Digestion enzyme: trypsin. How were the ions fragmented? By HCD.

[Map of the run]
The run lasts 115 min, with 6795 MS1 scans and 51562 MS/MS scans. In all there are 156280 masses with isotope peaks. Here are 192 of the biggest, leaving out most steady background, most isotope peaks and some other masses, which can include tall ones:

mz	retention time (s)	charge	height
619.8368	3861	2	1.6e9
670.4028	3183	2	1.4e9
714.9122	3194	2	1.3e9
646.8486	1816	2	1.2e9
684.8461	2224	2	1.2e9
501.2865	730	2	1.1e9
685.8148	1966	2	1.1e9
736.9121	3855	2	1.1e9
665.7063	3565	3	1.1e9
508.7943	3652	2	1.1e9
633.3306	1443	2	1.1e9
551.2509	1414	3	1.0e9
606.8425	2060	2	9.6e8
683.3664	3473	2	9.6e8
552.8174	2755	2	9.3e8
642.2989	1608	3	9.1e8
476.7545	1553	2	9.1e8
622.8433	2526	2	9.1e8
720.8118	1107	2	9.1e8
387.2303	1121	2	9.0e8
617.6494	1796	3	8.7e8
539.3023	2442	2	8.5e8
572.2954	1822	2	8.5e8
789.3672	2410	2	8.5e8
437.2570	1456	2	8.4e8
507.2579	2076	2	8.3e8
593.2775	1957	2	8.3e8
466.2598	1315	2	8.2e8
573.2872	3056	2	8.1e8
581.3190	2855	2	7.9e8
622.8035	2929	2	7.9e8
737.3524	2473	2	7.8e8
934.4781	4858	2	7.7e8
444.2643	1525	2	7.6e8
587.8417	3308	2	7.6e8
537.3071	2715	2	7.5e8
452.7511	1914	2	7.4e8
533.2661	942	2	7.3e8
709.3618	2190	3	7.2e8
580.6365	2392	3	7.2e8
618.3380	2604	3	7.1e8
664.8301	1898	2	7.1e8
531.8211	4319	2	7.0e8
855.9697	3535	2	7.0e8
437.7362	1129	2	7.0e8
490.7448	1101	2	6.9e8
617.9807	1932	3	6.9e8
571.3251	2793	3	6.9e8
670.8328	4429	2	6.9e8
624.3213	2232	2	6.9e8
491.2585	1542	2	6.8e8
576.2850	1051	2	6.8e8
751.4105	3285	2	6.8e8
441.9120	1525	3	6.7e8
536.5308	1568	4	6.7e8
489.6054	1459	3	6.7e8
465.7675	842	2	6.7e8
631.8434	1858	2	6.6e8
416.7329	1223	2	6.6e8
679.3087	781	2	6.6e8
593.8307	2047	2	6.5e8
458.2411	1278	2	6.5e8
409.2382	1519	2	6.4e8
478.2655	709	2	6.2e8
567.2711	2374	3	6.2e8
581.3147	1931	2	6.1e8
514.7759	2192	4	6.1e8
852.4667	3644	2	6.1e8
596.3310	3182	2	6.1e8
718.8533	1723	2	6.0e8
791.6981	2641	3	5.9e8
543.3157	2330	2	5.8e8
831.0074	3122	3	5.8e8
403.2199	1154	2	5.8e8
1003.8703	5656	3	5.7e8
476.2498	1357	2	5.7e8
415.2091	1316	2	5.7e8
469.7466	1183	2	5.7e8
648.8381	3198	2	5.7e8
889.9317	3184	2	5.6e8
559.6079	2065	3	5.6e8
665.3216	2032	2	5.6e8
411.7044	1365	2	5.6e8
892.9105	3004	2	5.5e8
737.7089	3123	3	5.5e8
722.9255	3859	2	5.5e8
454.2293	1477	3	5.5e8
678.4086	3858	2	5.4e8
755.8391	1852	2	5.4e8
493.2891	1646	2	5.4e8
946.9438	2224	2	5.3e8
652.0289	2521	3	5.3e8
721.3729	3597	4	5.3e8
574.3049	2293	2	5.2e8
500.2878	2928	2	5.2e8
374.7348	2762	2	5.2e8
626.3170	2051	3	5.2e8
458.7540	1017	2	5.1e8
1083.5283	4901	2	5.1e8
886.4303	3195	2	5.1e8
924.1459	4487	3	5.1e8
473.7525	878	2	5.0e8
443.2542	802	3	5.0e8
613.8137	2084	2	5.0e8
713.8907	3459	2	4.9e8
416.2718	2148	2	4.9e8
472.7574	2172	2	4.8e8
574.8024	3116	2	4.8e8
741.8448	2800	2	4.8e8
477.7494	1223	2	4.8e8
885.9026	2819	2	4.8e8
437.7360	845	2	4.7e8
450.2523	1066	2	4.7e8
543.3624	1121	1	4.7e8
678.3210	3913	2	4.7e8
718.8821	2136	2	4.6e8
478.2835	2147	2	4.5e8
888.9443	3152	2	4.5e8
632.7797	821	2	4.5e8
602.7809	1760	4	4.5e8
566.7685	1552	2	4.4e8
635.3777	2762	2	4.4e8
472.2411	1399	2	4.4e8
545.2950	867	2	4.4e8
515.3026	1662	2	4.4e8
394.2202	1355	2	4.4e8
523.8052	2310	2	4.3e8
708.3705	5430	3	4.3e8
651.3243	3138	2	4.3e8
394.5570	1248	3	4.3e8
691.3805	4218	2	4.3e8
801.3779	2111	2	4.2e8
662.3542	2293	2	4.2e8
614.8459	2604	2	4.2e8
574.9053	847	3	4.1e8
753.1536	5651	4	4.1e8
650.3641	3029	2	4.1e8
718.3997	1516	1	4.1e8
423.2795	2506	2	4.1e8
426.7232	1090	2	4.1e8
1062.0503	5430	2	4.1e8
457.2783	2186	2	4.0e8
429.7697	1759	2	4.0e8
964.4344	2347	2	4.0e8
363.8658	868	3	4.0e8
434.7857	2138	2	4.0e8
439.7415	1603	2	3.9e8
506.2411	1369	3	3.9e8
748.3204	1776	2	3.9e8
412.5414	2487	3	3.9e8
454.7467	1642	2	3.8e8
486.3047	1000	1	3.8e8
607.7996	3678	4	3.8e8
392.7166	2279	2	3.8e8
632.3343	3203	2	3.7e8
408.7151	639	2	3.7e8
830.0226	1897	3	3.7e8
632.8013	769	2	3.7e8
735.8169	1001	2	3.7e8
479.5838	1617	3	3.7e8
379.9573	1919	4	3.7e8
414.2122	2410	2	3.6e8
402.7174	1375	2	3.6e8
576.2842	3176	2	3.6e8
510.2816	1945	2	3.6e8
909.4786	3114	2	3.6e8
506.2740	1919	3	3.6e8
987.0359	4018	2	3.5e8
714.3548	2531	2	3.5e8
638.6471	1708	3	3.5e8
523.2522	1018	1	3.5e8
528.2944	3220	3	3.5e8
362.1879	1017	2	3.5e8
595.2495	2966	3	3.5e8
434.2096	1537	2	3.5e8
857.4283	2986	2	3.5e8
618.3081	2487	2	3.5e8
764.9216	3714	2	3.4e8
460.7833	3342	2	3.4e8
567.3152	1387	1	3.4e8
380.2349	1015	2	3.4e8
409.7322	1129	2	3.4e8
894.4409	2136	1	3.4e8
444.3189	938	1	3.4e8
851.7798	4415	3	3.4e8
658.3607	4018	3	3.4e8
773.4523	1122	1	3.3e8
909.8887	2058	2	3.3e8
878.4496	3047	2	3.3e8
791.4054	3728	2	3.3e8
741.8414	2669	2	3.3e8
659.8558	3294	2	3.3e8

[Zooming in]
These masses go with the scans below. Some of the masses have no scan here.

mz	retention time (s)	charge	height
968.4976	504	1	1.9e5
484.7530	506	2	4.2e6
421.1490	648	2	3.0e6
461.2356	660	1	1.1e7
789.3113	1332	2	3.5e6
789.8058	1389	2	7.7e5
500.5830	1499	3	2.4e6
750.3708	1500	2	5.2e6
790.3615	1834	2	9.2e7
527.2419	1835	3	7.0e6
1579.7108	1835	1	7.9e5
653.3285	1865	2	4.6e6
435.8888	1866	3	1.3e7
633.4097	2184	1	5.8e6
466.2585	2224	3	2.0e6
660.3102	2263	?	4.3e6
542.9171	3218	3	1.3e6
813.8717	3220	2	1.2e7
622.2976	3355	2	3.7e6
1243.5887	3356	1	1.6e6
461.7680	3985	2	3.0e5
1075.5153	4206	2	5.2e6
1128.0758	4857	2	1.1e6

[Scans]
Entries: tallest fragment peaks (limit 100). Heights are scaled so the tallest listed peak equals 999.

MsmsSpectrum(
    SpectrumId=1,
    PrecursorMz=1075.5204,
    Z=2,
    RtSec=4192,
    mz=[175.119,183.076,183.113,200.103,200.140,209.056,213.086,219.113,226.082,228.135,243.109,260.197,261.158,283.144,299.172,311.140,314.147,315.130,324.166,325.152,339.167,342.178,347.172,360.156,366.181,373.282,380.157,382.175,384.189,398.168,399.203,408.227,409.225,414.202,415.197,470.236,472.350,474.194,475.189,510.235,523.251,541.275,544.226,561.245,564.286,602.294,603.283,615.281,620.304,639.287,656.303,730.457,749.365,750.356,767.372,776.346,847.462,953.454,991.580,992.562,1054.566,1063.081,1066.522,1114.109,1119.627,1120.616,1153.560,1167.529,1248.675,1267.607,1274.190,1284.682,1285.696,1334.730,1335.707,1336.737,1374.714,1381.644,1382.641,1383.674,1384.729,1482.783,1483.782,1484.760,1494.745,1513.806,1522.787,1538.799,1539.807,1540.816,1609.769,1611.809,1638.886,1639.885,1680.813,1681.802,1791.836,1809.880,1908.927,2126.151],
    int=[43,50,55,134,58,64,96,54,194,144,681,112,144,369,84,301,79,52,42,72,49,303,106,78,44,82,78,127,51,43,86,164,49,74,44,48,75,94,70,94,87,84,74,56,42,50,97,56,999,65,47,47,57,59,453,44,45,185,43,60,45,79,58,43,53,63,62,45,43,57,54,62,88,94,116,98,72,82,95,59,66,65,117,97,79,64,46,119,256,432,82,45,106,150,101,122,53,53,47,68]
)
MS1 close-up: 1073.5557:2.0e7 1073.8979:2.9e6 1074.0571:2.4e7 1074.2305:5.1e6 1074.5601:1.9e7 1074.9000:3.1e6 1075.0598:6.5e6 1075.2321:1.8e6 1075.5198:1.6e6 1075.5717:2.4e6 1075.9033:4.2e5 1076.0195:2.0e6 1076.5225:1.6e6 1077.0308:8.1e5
Assigned peaks:
200.10 → int(QA)
200.14 → int(QV-CO)
213.09 → int(PD)
226.08 → b2-NH3
228.14 → int(QV)
243.11 → b2
261.16 → y2
299.17 → int(VQA)
315.13 → int(QAD)
324.17 → b3-H2O
325.15 → b3-NH3
342.18 → b3
360.16 → int(FPD)
408.23 → y3
414.20 → int(VQAD)
470.24 → b4
523.25 → y4
541.28 → b5
602.29 → y5-H2O
603.28 → y5-NH3
620.30 → y5
656.30 → b6
749.37 → y6-H2O
750.36 → y6-NH3
767.37 → y6
953.45 → y7
1066.52 → y8
1153.56 → y9
1267.61 → y10
1381.64 → y11
1382.64 → y11 isotope
1383.67 → b12
1494.75 → y12
1609.77 → y13
1680.81 → y14
1791.84 → y15-NH3
Candidate peptides:
#1 NQVQADINNSLWFPDFNK, 99%

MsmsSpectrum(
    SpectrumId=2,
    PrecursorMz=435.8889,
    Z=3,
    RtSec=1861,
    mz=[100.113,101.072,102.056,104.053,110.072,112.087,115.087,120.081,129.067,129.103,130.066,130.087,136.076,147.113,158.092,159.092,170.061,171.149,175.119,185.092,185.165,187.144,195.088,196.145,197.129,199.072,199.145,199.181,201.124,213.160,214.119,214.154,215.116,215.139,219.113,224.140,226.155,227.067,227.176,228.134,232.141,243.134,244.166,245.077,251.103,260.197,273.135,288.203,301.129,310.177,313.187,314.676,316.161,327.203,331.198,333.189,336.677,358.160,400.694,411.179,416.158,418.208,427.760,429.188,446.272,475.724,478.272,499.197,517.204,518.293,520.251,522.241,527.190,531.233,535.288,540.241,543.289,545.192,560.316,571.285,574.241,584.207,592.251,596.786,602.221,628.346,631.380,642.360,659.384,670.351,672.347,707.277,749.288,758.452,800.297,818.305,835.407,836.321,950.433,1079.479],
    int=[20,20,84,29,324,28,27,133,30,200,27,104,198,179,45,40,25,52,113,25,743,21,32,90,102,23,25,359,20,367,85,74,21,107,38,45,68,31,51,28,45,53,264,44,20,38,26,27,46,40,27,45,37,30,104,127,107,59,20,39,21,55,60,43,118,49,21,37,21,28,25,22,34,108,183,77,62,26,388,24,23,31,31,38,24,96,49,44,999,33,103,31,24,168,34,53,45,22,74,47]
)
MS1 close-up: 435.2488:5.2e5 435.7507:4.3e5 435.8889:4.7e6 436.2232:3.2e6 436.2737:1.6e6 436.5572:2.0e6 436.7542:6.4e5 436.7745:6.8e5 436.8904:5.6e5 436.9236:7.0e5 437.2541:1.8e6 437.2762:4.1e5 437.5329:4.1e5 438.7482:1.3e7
Assigned peaks:
102.06 → imm. E
110.07 → imm. H
120.08 → imm. F
129.10 → y1-H2O
130.09 → y1-NH3
136.08 → imm. Y
147.11 → y1
199.18 → a2
226.16 → y2-H2O
227.18 → b2
244.17 → y2
313.19 → y3-H2O
331.20 → y3
336.68 → y6++
358.16 → int(IED)
416.16 → int(DYH)
418.21 → y7++
429.19 → int(HGFS)
475.72 → y8++
531.23 → y9-H2O++
535.29 → y5
540.24 → y9++
596.79 → y10++
672.35 → y6
835.41 → y7
950.43 → y8
1079.48 → y9
Candidate peptides:
#1 IIEDYHGFSPK, 99%
Looks chimeric with: IVVNLTGR/2 at m/z 436.27, with y1 175.12, b2 213.16, y2 232.14, y3 333.19, y4 446.27, y5 560.32, y6 659.38, y7 758.45

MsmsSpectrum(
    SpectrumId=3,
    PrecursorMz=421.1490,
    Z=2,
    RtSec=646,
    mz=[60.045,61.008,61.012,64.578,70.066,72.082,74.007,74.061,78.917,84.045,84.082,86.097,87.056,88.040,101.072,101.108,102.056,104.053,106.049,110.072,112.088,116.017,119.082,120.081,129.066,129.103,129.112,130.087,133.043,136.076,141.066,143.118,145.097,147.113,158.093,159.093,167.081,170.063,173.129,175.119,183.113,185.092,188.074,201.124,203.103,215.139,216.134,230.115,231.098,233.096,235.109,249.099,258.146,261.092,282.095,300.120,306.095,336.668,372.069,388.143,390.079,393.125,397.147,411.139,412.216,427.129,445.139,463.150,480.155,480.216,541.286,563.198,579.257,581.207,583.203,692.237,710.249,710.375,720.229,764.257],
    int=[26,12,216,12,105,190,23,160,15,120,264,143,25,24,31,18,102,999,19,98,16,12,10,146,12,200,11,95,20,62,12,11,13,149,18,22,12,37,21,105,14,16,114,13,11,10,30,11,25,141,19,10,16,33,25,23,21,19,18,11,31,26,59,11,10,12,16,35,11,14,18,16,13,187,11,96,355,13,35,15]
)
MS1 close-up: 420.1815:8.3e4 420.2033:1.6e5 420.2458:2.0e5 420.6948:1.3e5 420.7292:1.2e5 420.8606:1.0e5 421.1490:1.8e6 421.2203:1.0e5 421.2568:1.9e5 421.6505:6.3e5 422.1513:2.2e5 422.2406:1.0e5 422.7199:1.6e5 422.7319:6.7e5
Assigned peaks: -
Candidate peptides: unassigned

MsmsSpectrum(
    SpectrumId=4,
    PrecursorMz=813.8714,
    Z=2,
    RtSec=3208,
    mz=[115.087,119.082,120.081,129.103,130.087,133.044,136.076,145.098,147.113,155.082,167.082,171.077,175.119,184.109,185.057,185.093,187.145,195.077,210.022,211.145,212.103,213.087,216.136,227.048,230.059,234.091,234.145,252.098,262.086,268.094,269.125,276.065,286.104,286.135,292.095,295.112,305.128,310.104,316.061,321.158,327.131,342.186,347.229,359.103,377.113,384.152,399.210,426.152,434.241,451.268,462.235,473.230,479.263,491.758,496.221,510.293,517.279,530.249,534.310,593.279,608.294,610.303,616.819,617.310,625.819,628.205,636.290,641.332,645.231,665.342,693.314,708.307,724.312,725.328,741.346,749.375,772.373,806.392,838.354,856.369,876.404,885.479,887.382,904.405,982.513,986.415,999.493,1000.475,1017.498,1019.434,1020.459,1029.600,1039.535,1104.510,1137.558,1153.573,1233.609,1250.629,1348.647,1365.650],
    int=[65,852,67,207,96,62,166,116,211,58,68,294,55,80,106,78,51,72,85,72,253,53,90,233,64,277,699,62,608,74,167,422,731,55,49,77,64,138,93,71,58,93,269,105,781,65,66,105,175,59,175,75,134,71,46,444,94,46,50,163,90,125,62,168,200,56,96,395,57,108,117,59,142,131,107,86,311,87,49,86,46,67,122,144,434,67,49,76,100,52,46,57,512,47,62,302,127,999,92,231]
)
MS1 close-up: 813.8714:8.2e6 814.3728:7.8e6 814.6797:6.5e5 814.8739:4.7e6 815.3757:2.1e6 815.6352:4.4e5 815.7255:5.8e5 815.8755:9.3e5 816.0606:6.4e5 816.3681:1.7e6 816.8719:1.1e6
Assigned peaks:
129.10 → y1-H2O
130.09 → y1-NH3
133.04 → imm. C(cam)
136.08 → imm. Y
147.11 → y1
155.08 → int(GP)
184.11 → int(PN-CO)
185.09 → int(DP-CO)
211.15 → int(PL)
212.10 → int(PN)
213.09 → int(DP)
216.14 → y2-H2O
234.09 → a2
234.15 → y2
262.09 → b2
269.13 → int(PNG)
276.07 → int(C[+57.0215]D)
295.11 → int(MY)
327.13 → int(DPN)
342.19 → int(PLM)
347.23 → y3
359.10 → b3-H2O
377.11 → b3
384.15 → int(DPNG)
399.21 → int(GPLM)
426.15 → int(MMY)
479.26 → int(PNGPL)
491.76 → y8++
510.29 → y4
610.30 → int(PNGPLM)
616.82 → y11-H2O++
617.31 → y11-NH3++
625.82 → y11++
628.21 → b6-NH3
636.29 → int(PLMMY)
641.33 → y5
645.23 → b6
749.38 → int(PLMMYI)
772.37 → y6
982.51 → y8
986.42 → b9
1039.54 → y9
1153.57 → y10
1233.61 → y11-NH3
1250.63 → y11
1365.65 → y12
Candidate peptides:
#1 TC[+57.0215]DPNGPLMMYISK, 99%

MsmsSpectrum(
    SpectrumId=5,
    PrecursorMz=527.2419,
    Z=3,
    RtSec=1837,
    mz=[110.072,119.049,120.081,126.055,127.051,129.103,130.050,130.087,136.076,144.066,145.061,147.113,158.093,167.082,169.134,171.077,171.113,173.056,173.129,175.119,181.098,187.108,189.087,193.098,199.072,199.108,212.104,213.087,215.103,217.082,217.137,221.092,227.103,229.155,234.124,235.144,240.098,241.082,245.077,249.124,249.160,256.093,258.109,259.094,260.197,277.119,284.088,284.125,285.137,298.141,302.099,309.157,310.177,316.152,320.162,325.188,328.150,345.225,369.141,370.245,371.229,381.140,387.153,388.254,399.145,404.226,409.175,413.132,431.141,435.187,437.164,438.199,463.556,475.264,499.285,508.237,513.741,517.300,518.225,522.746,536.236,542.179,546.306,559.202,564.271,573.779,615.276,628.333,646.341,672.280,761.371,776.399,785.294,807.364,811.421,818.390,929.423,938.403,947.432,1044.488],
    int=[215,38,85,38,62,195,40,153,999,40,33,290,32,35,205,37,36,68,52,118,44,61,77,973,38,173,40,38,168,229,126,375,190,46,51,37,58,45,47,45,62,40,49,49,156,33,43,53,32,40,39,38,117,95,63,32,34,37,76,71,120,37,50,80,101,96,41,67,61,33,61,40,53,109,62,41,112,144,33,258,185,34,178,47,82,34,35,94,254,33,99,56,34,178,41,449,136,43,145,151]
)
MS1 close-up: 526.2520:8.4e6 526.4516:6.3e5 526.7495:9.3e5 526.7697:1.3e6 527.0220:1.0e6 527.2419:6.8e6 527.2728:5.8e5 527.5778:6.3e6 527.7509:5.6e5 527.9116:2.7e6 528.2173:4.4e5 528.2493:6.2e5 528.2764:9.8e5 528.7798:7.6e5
Assigned peaks:
129.10 → y1-H2O
130.09 → y1-NH3
136.08 → imm. Y
145.06 → int(GD-CO)
147.11 → y1
171.11 → int(TP-CO)
173.06 → int(GD)
181.10 → int(TP-H2O)
187.11 → int(VD-CO)
189.09 → int(DT-CO)
193.10 → a2
199.07 → int(DT-H2O)
199.11 → int(TP)
215.10 → int(VD)
217.08 → int(DT)
221.09 → b2
227.10 → int(PE)
240.10 → int(EQ-H2O)
241.08 → int(EE-H2O)
245.08 → int(DE)
258.11 → int(EQ)
259.09 → int(EE)
260.20 → y2
284.09 → int(EGD-H2O)
284.13 → int(PEG)
298.14 → int(VDT-H2O)
302.10 → int(EGD)
316.15 → int(VDT)
320.16 → b3
328.15 → int(TPE)
369.14 → int(EEQ-H2O)
370.25 → y3-H2O
371.23 → y3-NH3
387.15 → int(EEQ)
388.25 → y3
431.14 → int(EGDE)
435.19 → b4
499.29 → y4-H2O
508.24 → y13+++
513.74 → y9-H2O++
517.30 → y4
518.23 → b5-H2O
522.75 → y9++
536.24 → b5
564.27 → y10-H2O++
615.28 → b6-H2O
628.33 → y5-H2O
646.34 → y5
761.37 → y6
818.39 → y7
929.42 → y8-H2O
947.43 → y8
1044.49 → y9
Candidate peptides:
#1 GYVDTPEGDEEQLK, 99%

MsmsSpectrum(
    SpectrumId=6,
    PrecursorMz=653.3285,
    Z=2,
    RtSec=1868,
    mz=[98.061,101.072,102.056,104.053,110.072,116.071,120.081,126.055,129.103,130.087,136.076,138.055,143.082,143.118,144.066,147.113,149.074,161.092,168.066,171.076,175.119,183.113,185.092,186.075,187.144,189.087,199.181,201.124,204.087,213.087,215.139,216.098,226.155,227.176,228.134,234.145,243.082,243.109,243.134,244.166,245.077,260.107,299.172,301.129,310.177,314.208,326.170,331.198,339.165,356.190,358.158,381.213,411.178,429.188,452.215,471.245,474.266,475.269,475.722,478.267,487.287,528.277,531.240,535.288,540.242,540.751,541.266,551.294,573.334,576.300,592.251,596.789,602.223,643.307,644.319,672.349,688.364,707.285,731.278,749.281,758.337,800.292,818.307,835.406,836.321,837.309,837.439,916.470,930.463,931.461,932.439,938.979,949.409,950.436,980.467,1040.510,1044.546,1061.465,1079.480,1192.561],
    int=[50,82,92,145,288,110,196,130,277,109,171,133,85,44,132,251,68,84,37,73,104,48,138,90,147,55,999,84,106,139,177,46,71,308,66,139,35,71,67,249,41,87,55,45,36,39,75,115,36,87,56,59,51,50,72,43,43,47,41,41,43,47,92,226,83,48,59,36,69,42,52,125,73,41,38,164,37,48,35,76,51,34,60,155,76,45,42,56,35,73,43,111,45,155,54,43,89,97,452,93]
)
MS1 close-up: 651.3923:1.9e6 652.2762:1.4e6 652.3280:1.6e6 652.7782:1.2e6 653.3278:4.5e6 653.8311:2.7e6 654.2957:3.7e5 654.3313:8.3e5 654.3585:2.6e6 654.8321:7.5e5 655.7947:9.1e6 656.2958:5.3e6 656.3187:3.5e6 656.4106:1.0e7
Same neutral mass as scan 2, in a different charge state and at about the same time. Shared peaks include that scan's y5, y6, y7, y8, y8++, y9, y9++ and y10++.
Assigned peaks:
102.06 → imm. E
110.07 → imm. H
120.08 → imm. F
129.10 → y1-H2O
130.09 → y1-NH3
136.08 → imm. Y
147.11 → y1
185.09 → int(SP)
199.18 → a2
215.14 → int(IE-CO)
226.16 → y2-H2O
227.18 → b2
243.13 → int(IE)
244.17 → y2
245.08 → int(ED)
301.13 → int(YH)
331.20 → y3
358.16 → int(IED)
429.19 → int(HGFS)
471.25 → b4
475.72 → y8++
478.27 → y4
531.24 → y9-H2O++
535.29 → y5
540.24 → y9++
596.79 → y10++
644.32 → prec-H2O++
672.35 → y6
835.41 → y7
950.44 → y8
1061.47 → y9-H2O
1079.48 → y9
1192.56 → y10
Candidate peptides:
#1 IIEDYHGFSPK, 99%
Looks chimeric with: MQLGNADVPTTR/2 at m/z 651.83, with y1 175.12, b2 260.11, y4 474.27, y5 573.33, y6 688.36, y9 930.46

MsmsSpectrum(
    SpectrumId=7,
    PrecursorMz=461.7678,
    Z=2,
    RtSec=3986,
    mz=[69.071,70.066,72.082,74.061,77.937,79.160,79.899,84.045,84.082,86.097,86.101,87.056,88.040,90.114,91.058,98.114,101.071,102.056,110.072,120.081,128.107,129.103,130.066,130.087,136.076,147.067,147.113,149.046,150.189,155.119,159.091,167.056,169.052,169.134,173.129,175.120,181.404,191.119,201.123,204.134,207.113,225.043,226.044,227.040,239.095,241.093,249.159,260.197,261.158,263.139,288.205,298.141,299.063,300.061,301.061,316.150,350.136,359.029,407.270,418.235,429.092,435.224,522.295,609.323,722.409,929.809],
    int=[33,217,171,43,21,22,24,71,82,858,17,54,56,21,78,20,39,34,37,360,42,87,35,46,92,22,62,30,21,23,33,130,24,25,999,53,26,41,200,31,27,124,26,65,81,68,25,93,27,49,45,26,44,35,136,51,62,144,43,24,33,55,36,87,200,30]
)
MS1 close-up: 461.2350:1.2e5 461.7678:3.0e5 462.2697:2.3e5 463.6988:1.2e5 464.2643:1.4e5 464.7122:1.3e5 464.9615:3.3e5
Assigned peaks:
84.08 → imm. K-NH3
86.10 → imm. L/I
88.04 → imm. D
120.08 → imm. F
129.10 → y1-H2O
130.09 → y1-NH3
147.11 → y1
173.13 → a2
201.12 → b2
260.20 → y2
261.16 → int(FL)
298.14 → int(LSD-H2O)
316.15 → int(LSD)
350.14 → int(SDF)
407.27 → y3
522.30 → y4
609.32 → y5
722.41 → y6
Candidate peptides:
#1 SILSDFLK, 99%

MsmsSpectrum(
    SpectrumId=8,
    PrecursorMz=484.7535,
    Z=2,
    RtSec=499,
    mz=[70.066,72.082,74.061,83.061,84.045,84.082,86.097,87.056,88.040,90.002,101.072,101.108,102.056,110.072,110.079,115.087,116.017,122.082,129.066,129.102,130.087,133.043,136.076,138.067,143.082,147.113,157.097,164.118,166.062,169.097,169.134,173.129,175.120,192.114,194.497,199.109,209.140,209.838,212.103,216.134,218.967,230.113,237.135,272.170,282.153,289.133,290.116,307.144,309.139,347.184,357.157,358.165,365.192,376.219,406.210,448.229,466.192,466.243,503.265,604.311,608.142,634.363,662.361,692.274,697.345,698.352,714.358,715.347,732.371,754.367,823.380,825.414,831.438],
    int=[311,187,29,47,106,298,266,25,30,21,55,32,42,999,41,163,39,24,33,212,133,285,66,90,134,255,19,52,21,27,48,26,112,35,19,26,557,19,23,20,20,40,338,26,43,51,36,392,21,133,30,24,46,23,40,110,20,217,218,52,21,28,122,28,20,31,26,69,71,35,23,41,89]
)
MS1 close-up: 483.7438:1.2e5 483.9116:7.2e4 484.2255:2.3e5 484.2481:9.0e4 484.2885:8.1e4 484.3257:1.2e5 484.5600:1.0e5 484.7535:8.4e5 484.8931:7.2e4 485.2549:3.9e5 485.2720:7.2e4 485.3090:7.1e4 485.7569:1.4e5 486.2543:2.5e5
Assigned peaks:
70.07 → imm. P
72.08 → imm. V
74.06 → imm. T
84.05 → imm. Q-NH3
84.08 → imm. K-NH3
101.07 → imm. Q
101.11 → imm. K
110.07 → imm. H
129.10 → y1-H2O
130.09 → y1-NH3
133.04 → imm. C(cam)
147.11 → y1
199.11 → int(TP)
209.14 → a2
212.10 → int(QT-H2O)
230.11 → int(QT)
237.14 → b2
282.15 → b5++
289.13 → y2-H2O
290.12 → y2-NH3
307.14 → y2
347.18 → b3-H2O
357.16 → int(PVC[+57.0215])
365.19 → b3
406.21 → y3
448.23 → b4-H2O
466.24 → b4
503.27 → y4
604.31 → y5
634.36 → a6
662.36 → b6
714.36 → y6-H2O
715.35 → y6-NH3
732.37 → y6
831.44 → y7
Candidate peptides:
#1 HVQTPVC[+57.0215]K, 99%

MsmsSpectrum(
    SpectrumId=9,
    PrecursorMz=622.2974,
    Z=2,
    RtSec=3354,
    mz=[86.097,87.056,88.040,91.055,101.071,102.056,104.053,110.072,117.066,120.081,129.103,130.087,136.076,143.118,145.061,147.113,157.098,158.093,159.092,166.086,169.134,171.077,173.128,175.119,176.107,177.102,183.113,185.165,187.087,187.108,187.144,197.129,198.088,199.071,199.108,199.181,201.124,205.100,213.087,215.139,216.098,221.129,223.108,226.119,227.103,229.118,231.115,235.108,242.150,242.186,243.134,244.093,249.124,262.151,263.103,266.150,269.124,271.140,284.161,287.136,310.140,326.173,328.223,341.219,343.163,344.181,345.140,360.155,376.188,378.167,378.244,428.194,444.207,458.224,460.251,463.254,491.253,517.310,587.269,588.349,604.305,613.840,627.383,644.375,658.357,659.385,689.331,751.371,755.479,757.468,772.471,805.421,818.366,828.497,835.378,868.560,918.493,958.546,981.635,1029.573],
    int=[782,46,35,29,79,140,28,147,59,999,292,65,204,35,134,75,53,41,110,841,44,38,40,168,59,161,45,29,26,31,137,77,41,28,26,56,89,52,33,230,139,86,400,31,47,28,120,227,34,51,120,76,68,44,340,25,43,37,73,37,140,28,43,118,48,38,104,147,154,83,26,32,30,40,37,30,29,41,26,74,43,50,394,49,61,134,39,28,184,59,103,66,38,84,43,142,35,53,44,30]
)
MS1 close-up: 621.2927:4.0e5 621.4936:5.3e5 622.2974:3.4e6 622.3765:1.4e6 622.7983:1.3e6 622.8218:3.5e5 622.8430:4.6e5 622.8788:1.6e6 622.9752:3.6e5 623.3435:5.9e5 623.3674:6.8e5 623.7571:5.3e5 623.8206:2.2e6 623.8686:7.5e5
Assigned peaks:
86.10 → imm. L/I
87.06 → imm. N
102.06 → imm. E
120.08 → imm. F
166.09 → y1
221.13 → a2
223.11 → y2
231.12 → b2-H2O
249.12 → b2
310.14 → y3
326.17 → int(TEI-H2O)
343.16 → int(NEV)
344.18 → int(TEI)
345.14 → int(TNE)
360.16 → b3-H2O
378.17 → b3
444.21 → int(TNEV)
458.22 → int(EITN)
463.25 → a4
491.25 → b4
818.37 → b7-NH3
835.38 → b7
Candidate peptides:
#1 FTEITNEVSGF, 99%

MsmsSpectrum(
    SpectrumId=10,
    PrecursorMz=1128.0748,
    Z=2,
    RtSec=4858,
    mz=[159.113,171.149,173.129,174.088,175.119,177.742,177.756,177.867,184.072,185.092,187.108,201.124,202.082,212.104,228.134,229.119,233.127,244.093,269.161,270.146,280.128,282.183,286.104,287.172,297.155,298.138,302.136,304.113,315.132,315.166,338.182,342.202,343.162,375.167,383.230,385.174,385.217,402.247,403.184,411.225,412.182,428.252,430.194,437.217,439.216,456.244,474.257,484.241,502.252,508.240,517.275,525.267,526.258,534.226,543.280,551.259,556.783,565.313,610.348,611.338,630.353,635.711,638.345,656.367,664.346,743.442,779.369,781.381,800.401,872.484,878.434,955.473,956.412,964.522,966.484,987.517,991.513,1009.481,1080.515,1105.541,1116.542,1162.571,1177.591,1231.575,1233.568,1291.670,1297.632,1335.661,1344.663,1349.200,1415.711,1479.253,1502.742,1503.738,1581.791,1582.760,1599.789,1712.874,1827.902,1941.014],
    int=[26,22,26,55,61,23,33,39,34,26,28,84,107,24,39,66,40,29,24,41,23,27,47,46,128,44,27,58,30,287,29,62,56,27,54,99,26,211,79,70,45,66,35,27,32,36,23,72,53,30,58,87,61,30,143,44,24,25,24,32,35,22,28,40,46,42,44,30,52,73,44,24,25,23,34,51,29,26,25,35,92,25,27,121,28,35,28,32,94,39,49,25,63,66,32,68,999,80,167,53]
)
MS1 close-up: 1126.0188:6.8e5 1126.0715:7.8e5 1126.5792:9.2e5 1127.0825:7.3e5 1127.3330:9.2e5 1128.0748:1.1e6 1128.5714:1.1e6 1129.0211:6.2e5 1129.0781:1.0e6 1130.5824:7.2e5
Assigned peaks:
173.13 → int(SI-CO)
174.09 → a2
175.12 → y1
184.07 → b2-H2O
185.09 → int(PS)
201.12 → int(SI)
202.08 → b2
228.13 → int(NI)
229.12 → int(LD)
287.17 → a3
297.16 → b3-H2O
298.14 → b3-NH3
315.17 → b3
342.20 → int(ILD)
343.16 → int(IDN)
385.22 → y3-NH3
402.25 → y3
411.23 → b4-NH3
428.25 → b4
456.24 → int(LIDN)
484.24 → int(PSALD)
517.28 → y4
525.27 → b5-H2O
526.26 → b5-NH3
543.28 → b5
630.35 → y5
638.35 → b6-H2O
656.37 → b6
743.44 → y6
800.40 → y14++
872.48 → y7
987.52 → y8
1116.54 → y9
1231.58 → y10
1344.66 → y11
1415.71 → y12
1502.74 → y13
1503.74 → y13 isotope
1581.79 → y14-H2O
1582.76 → y14-NH3
1599.79 → y14
1712.87 → y15
1827.90 → y16
1941.01 → y17
Candidate peptides:
#1 NSILDLPSALDEDELIDNIR, 99%

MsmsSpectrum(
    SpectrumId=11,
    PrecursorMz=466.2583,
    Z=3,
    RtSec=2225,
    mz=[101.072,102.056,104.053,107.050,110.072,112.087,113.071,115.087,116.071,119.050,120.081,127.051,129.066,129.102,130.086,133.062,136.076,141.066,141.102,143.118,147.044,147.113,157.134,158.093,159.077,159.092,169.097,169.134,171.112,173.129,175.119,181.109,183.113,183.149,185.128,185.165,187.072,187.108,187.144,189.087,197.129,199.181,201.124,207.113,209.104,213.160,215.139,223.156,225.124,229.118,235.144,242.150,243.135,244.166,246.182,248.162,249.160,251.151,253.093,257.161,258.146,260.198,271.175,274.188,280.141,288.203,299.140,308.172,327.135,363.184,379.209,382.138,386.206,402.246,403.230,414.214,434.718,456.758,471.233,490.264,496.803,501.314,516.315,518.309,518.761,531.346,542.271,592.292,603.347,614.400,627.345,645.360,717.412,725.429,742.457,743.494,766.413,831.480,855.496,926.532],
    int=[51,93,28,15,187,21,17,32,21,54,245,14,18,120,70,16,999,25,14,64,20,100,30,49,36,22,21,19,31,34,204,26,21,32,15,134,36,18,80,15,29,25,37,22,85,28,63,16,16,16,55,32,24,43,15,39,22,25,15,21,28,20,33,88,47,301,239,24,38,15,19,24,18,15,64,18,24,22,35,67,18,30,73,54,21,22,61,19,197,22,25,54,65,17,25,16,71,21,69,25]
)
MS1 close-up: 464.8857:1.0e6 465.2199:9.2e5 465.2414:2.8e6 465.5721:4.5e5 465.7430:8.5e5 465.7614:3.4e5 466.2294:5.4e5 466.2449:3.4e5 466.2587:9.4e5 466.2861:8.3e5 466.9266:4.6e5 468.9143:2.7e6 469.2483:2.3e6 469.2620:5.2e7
Assigned peaks:
102.06 → imm. E
110.07 → imm. H
112.09 → imm. R-NH3
136.08 → imm. Y
158.09 → y1-NH3
175.12 → y1
235.14 → a2
257.16 → y2-NH3
274.19 → y2
280.14 → int(AHA)
308.17 → int(VAH)
379.21 → int(VAHA)
386.21 → y3-NH3
403.23 → y3
471.23 → b4
516.32 → y4
542.27 → b5
627.35 → y5-H2O
645.36 → y5
855.50 → y7
926.53 → y8
Candidate peptides:
#1 YVAHAPLELEVR, 99%

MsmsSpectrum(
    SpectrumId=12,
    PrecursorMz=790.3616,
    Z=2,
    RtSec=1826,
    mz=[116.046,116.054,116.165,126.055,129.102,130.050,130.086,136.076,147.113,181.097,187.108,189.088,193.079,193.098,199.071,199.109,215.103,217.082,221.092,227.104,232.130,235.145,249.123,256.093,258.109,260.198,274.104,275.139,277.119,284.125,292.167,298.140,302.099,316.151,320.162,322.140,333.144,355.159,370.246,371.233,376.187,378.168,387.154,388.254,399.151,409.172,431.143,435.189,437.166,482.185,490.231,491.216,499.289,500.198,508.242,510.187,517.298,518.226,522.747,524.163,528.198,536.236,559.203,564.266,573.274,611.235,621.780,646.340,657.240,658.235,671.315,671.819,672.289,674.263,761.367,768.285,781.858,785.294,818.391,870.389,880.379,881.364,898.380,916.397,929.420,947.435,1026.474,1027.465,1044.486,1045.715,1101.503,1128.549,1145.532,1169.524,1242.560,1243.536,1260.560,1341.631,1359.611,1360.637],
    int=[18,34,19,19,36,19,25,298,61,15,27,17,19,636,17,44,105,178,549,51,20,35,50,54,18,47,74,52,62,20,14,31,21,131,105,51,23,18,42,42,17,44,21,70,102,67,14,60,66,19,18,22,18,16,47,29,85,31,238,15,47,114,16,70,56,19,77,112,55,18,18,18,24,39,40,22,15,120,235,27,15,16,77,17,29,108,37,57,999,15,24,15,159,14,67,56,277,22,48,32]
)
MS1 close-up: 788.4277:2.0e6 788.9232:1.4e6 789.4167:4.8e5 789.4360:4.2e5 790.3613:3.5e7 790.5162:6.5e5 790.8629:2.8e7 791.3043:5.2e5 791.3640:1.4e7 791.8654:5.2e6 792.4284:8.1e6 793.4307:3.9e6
The same neutral mass as scan 5, at another charge and at about the same time. Recurring here: that scan's y3, y4, y5, y6, y7, y8, y9 and y9++.
Assigned peaks:
129.10 → y1-H2O
130.09 → y1-NH3
136.08 → imm. Y
147.11 → y1
181.10 → int(TP-H2O)
187.11 → int(VD-CO)
189.09 → int(DT-CO)
193.10 → a2
199.07 → int(DT-H2O)
199.11 → int(TP)
215.10 → int(VD)
217.08 → int(DT)
221.09 → b2
227.10 → int(PE)
258.11 → int(EQ)
260.20 → y2
284.13 → int(PEG)
292.17 → a3
298.14 → int(VDT-H2O)
302.10 → int(EGD)
316.15 → int(VDT)
320.16 → b3
370.25 → y3-H2O
371.23 → y3-NH3
378.17 → int(YVD)
387.15 → int(EEQ)
388.25 → y3
399.15 → int(PEGD)
431.14 → int(EGDE)
435.19 → b4
499.29 → y4-H2O
508.24 → a5
517.30 → y4
518.23 → b5-H2O
522.75 → y9++
528.20 → int(PEGDE)
536.24 → b5
564.27 → y10-H2O++
573.27 → y10++
621.78 → y11-H2O++
646.34 → y5
657.24 → int(PEGDEE)
671.32 → y12-H2O++
671.82 → y12-H2O++ isotope
761.37 → y6
818.39 → y7
929.42 → y8-H2O
947.44 → y8
1026.47 → y9-H2O
1027.47 → y9-NH3
1044.49 → y9
1145.53 → y10
1242.56 → y11-H2O
1243.54 → y11-NH3
1260.56 → y11
1341.63 → y12-H2O
Candidate peptides:
#1 GYVDTPEGDEEQLK, 99%

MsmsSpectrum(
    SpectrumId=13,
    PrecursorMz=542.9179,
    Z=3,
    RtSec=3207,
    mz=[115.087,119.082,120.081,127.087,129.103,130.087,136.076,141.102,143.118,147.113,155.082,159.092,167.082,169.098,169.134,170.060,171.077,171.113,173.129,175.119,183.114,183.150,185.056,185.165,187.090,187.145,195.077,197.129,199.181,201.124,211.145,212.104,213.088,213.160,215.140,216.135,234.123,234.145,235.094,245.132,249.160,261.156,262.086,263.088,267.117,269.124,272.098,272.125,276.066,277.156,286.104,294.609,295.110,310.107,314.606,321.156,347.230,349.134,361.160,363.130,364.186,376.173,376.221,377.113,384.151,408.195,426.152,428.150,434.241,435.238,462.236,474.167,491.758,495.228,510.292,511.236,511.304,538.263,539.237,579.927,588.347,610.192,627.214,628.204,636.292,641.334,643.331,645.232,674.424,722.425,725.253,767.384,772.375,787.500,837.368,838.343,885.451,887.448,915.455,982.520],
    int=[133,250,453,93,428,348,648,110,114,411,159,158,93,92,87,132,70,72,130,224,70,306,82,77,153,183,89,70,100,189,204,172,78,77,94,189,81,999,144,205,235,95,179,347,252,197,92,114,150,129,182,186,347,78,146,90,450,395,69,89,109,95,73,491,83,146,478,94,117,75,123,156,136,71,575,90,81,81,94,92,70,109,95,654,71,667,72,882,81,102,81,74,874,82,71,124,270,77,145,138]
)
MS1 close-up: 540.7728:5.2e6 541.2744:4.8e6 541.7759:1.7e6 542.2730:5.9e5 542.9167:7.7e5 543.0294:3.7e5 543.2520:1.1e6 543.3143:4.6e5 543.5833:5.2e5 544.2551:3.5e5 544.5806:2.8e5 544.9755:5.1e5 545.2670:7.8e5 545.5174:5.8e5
The same neutral mass as scan 4, at another charge and at about the same time. Recurring here: that scan's y1, y2, y3, y4, y5, y6, y8 and y8++.
Assigned peaks:
127.09 → int(GP-CO)
129.10 → y1-H2O
130.09 → y1-NH3
136.08 → imm. Y
147.11 → y1
155.08 → int(GP)
173.13 → int(IS-CO)
183.11 → int(IS-H2O)
183.15 → int(PL-CO)
201.12 → int(IS)
211.15 → int(PL)
212.10 → int(PN)
213.09 → int(DP)
216.14 → y2-H2O
234.15 → y2
235.09 → int(MM-CO)
245.13 → int(LM)
249.16 → int(YI-CO)
262.09 → b2
263.09 → int(MM)
267.12 → int(MY-CO)
269.12 → int(PNG)
276.07 → int(C[+57.0215]D)
277.16 → int(YI)
295.11 → int(MY)
347.23 → y3
364.19 → int(YIS)
376.17 → int(LMM)
377.11 → b3
384.15 → int(DPNG)
408.20 → int(MYI)
426.15 → int(MMY)
474.17 → b4
491.76 → y8++
495.23 → int(MYIS)
510.29 → y4
539.24 → int(LMMY)
627.21 → b6-H2O
628.20 → b6-NH3
636.29 → int(PLMMY)
641.33 → y5
645.23 → b6
725.25 → b7-NH3
772.38 → y6
838.34 → b8-NH3
885.45 → y7
982.52 → y8
Candidate peptides:
#1 TC[+57.0215]DPNGPLMMYISK, 99%

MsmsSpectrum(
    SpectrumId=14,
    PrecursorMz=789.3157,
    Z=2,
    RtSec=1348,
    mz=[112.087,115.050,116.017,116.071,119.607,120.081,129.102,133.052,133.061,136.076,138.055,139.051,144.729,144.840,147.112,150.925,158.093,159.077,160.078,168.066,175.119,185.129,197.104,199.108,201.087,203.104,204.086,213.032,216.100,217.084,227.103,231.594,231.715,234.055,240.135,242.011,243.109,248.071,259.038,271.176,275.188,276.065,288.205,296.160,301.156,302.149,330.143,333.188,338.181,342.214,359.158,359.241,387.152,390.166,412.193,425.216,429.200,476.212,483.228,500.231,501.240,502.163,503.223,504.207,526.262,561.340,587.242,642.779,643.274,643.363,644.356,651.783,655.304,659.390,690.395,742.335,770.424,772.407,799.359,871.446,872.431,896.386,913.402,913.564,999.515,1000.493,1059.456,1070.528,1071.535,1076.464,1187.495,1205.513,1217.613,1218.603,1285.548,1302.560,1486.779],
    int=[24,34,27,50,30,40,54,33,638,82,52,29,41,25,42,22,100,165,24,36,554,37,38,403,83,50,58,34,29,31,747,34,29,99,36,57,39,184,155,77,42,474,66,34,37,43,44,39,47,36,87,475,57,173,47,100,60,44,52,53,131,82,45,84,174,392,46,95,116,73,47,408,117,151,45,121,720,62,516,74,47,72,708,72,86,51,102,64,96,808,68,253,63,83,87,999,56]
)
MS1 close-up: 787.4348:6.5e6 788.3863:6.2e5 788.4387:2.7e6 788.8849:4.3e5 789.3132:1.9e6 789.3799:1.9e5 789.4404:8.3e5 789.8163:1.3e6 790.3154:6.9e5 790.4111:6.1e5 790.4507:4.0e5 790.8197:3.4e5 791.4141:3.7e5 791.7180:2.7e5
Assigned peaks:
112.09 → imm. R-NH3
136.08 → imm. Y
158.09 → y1-NH3
175.12 → y1
199.11 → int(PE-CO)
217.08 → int(SE)
227.10 → int(PE)
248.07 → a2
276.07 → b2
338.18 → y2
390.17 → int(PEY)
425.22 → y3
502.16 → b4
504.21 → int(PEYN)
526.26 → y4
642.78 → y11-H2O++
643.27 → y11-NH3++
651.78 → y11++
655.30 → y5
742.34 → y6
799.36 → y7
913.40 → y8
1076.46 → y9
1187.50 → y10-H2O
1205.51 → y10
1302.56 → y11
Candidate peptides:
#1 DC[+57.0215]PEYNGSETSYR, 99%

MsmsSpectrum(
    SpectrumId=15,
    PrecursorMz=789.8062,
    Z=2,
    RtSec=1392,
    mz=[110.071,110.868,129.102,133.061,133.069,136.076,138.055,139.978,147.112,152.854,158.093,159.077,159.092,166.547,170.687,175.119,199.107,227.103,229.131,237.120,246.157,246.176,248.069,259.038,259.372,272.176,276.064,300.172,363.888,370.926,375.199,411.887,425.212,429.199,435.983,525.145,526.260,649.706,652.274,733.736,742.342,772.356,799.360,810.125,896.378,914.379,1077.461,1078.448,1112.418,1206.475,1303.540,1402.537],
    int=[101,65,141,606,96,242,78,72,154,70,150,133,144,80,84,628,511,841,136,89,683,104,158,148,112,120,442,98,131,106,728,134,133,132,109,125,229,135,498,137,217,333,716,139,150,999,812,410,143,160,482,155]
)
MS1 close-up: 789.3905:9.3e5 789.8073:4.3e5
Against scan 14, this peptide measures about 0.98 Da heavier. The peaks in common include that scan's b2, y1, y3, y4, y6 and y7. Moved by the same mass, divided by the ion's charge: that scan's y8 to 914.38, y9 to 1077.46, y10 to 1206.48, y11 to 1303.54, y11++ to 652.27.
Assigned peaks:
136.08 → imm. Y
158.09 → y1-NH3
175.12 → y1
199.11 → int(PE-CO)
227.10 → int(PE)
248.07 → a2
276.06 → b2
425.21 → y3
526.26 → y4
652.27 → y11++
742.34 → y6
799.36 → y7
896.38 → y8-H2O
914.38 → y8
1077.46 → y9
1206.48 → y10
1303.54 → y11
Candidate peptides:
#1 DC[+57.0215]PEYN[+0.9840]GSETSYR, 99%

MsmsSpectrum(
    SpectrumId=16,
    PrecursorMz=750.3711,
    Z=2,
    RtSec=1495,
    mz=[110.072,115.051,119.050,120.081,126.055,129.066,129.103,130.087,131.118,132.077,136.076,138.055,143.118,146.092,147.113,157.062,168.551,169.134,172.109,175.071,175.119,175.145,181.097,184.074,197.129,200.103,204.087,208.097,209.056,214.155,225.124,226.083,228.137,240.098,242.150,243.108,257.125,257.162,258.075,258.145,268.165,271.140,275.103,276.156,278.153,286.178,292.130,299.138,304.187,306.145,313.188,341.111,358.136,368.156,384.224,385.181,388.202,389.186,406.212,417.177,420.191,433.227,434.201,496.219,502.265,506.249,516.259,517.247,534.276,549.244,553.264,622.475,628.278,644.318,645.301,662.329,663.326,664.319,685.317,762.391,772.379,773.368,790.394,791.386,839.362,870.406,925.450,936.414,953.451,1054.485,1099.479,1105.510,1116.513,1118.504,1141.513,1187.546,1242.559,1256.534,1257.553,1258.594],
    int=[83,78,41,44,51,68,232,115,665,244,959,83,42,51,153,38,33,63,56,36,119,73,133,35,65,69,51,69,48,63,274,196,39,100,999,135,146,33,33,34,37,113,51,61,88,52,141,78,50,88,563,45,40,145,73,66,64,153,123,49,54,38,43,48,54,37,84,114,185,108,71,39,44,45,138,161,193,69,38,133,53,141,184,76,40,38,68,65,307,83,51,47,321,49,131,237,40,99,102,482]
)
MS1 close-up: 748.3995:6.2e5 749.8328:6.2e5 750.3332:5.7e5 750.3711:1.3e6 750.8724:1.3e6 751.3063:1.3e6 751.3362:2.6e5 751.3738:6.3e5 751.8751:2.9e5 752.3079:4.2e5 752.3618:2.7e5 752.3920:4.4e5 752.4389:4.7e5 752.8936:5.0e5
Assigned peaks:
129.10 → y1-H2O
130.09 → y1-NH3
136.08 → imm. Y
147.11 → y1
172.11 → int(QA-CO)
200.10 → int(QA)
214.16 → a2
225.12 → b2-NH3
242.15 → b2
257.13 → int(QQ)
271.14 → int(QAA)
278.15 → y2
292.13 → int(YQ)
306.15 → int(AAY)
313.19 → b3
384.22 → b4
385.18 → int(QQQ)
388.20 → y3-H2O
389.19 → y3-NH3
406.21 → y3
420.19 → int(YQQ)
434.20 → int(QAAY)
516.26 → y4-H2O
517.25 → y4-NH3
534.28 → y4
645.30 → y5-NH3
662.33 → y5
685.32 → y11-NH3++
773.37 → y6-NH3
790.39 → y6
953.45 → y7
1099.48 → y8-NH3
1116.51 → y8
1187.55 → y9
1258.59 → y10
Candidate peptides:
#1 LQAAYYQQQQMK, 99%

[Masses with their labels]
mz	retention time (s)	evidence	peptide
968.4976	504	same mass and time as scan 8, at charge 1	HVQTPVC[+57.0215]K
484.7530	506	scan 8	HVQTPVC[+57.0215]K
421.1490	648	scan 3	unknown
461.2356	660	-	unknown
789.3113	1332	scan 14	DC[+57.0215]PEYNGSETSYR
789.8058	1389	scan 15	DC[+57.0215]PEYN[+0.9840]GSETSYR
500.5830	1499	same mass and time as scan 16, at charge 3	LQAAYYQQQQMK
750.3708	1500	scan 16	LQAAYYQQQQMK
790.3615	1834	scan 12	GYVDTPEGDEEQLK
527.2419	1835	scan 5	GYVDTPEGDEEQLK
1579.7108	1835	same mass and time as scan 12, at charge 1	GYVDTPEGDEEQLK
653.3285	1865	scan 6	IIEDYHGFSPK
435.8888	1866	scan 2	IIEDYHGFSPK
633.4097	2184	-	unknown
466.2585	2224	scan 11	YVAHAPLELEVR
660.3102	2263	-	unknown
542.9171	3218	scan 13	TC[+57.0215]DPNGPLMMYISK
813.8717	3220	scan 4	TC[+57.0215]DPNGPLMMYISK
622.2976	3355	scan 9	FTEITNEVSGF
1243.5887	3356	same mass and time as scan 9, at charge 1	FTEITNEVSGF
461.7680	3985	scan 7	SILSDFLK
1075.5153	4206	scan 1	NQVQADINNSLWFPDFNK
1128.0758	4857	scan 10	NSILDLPSALDEDELIDNIR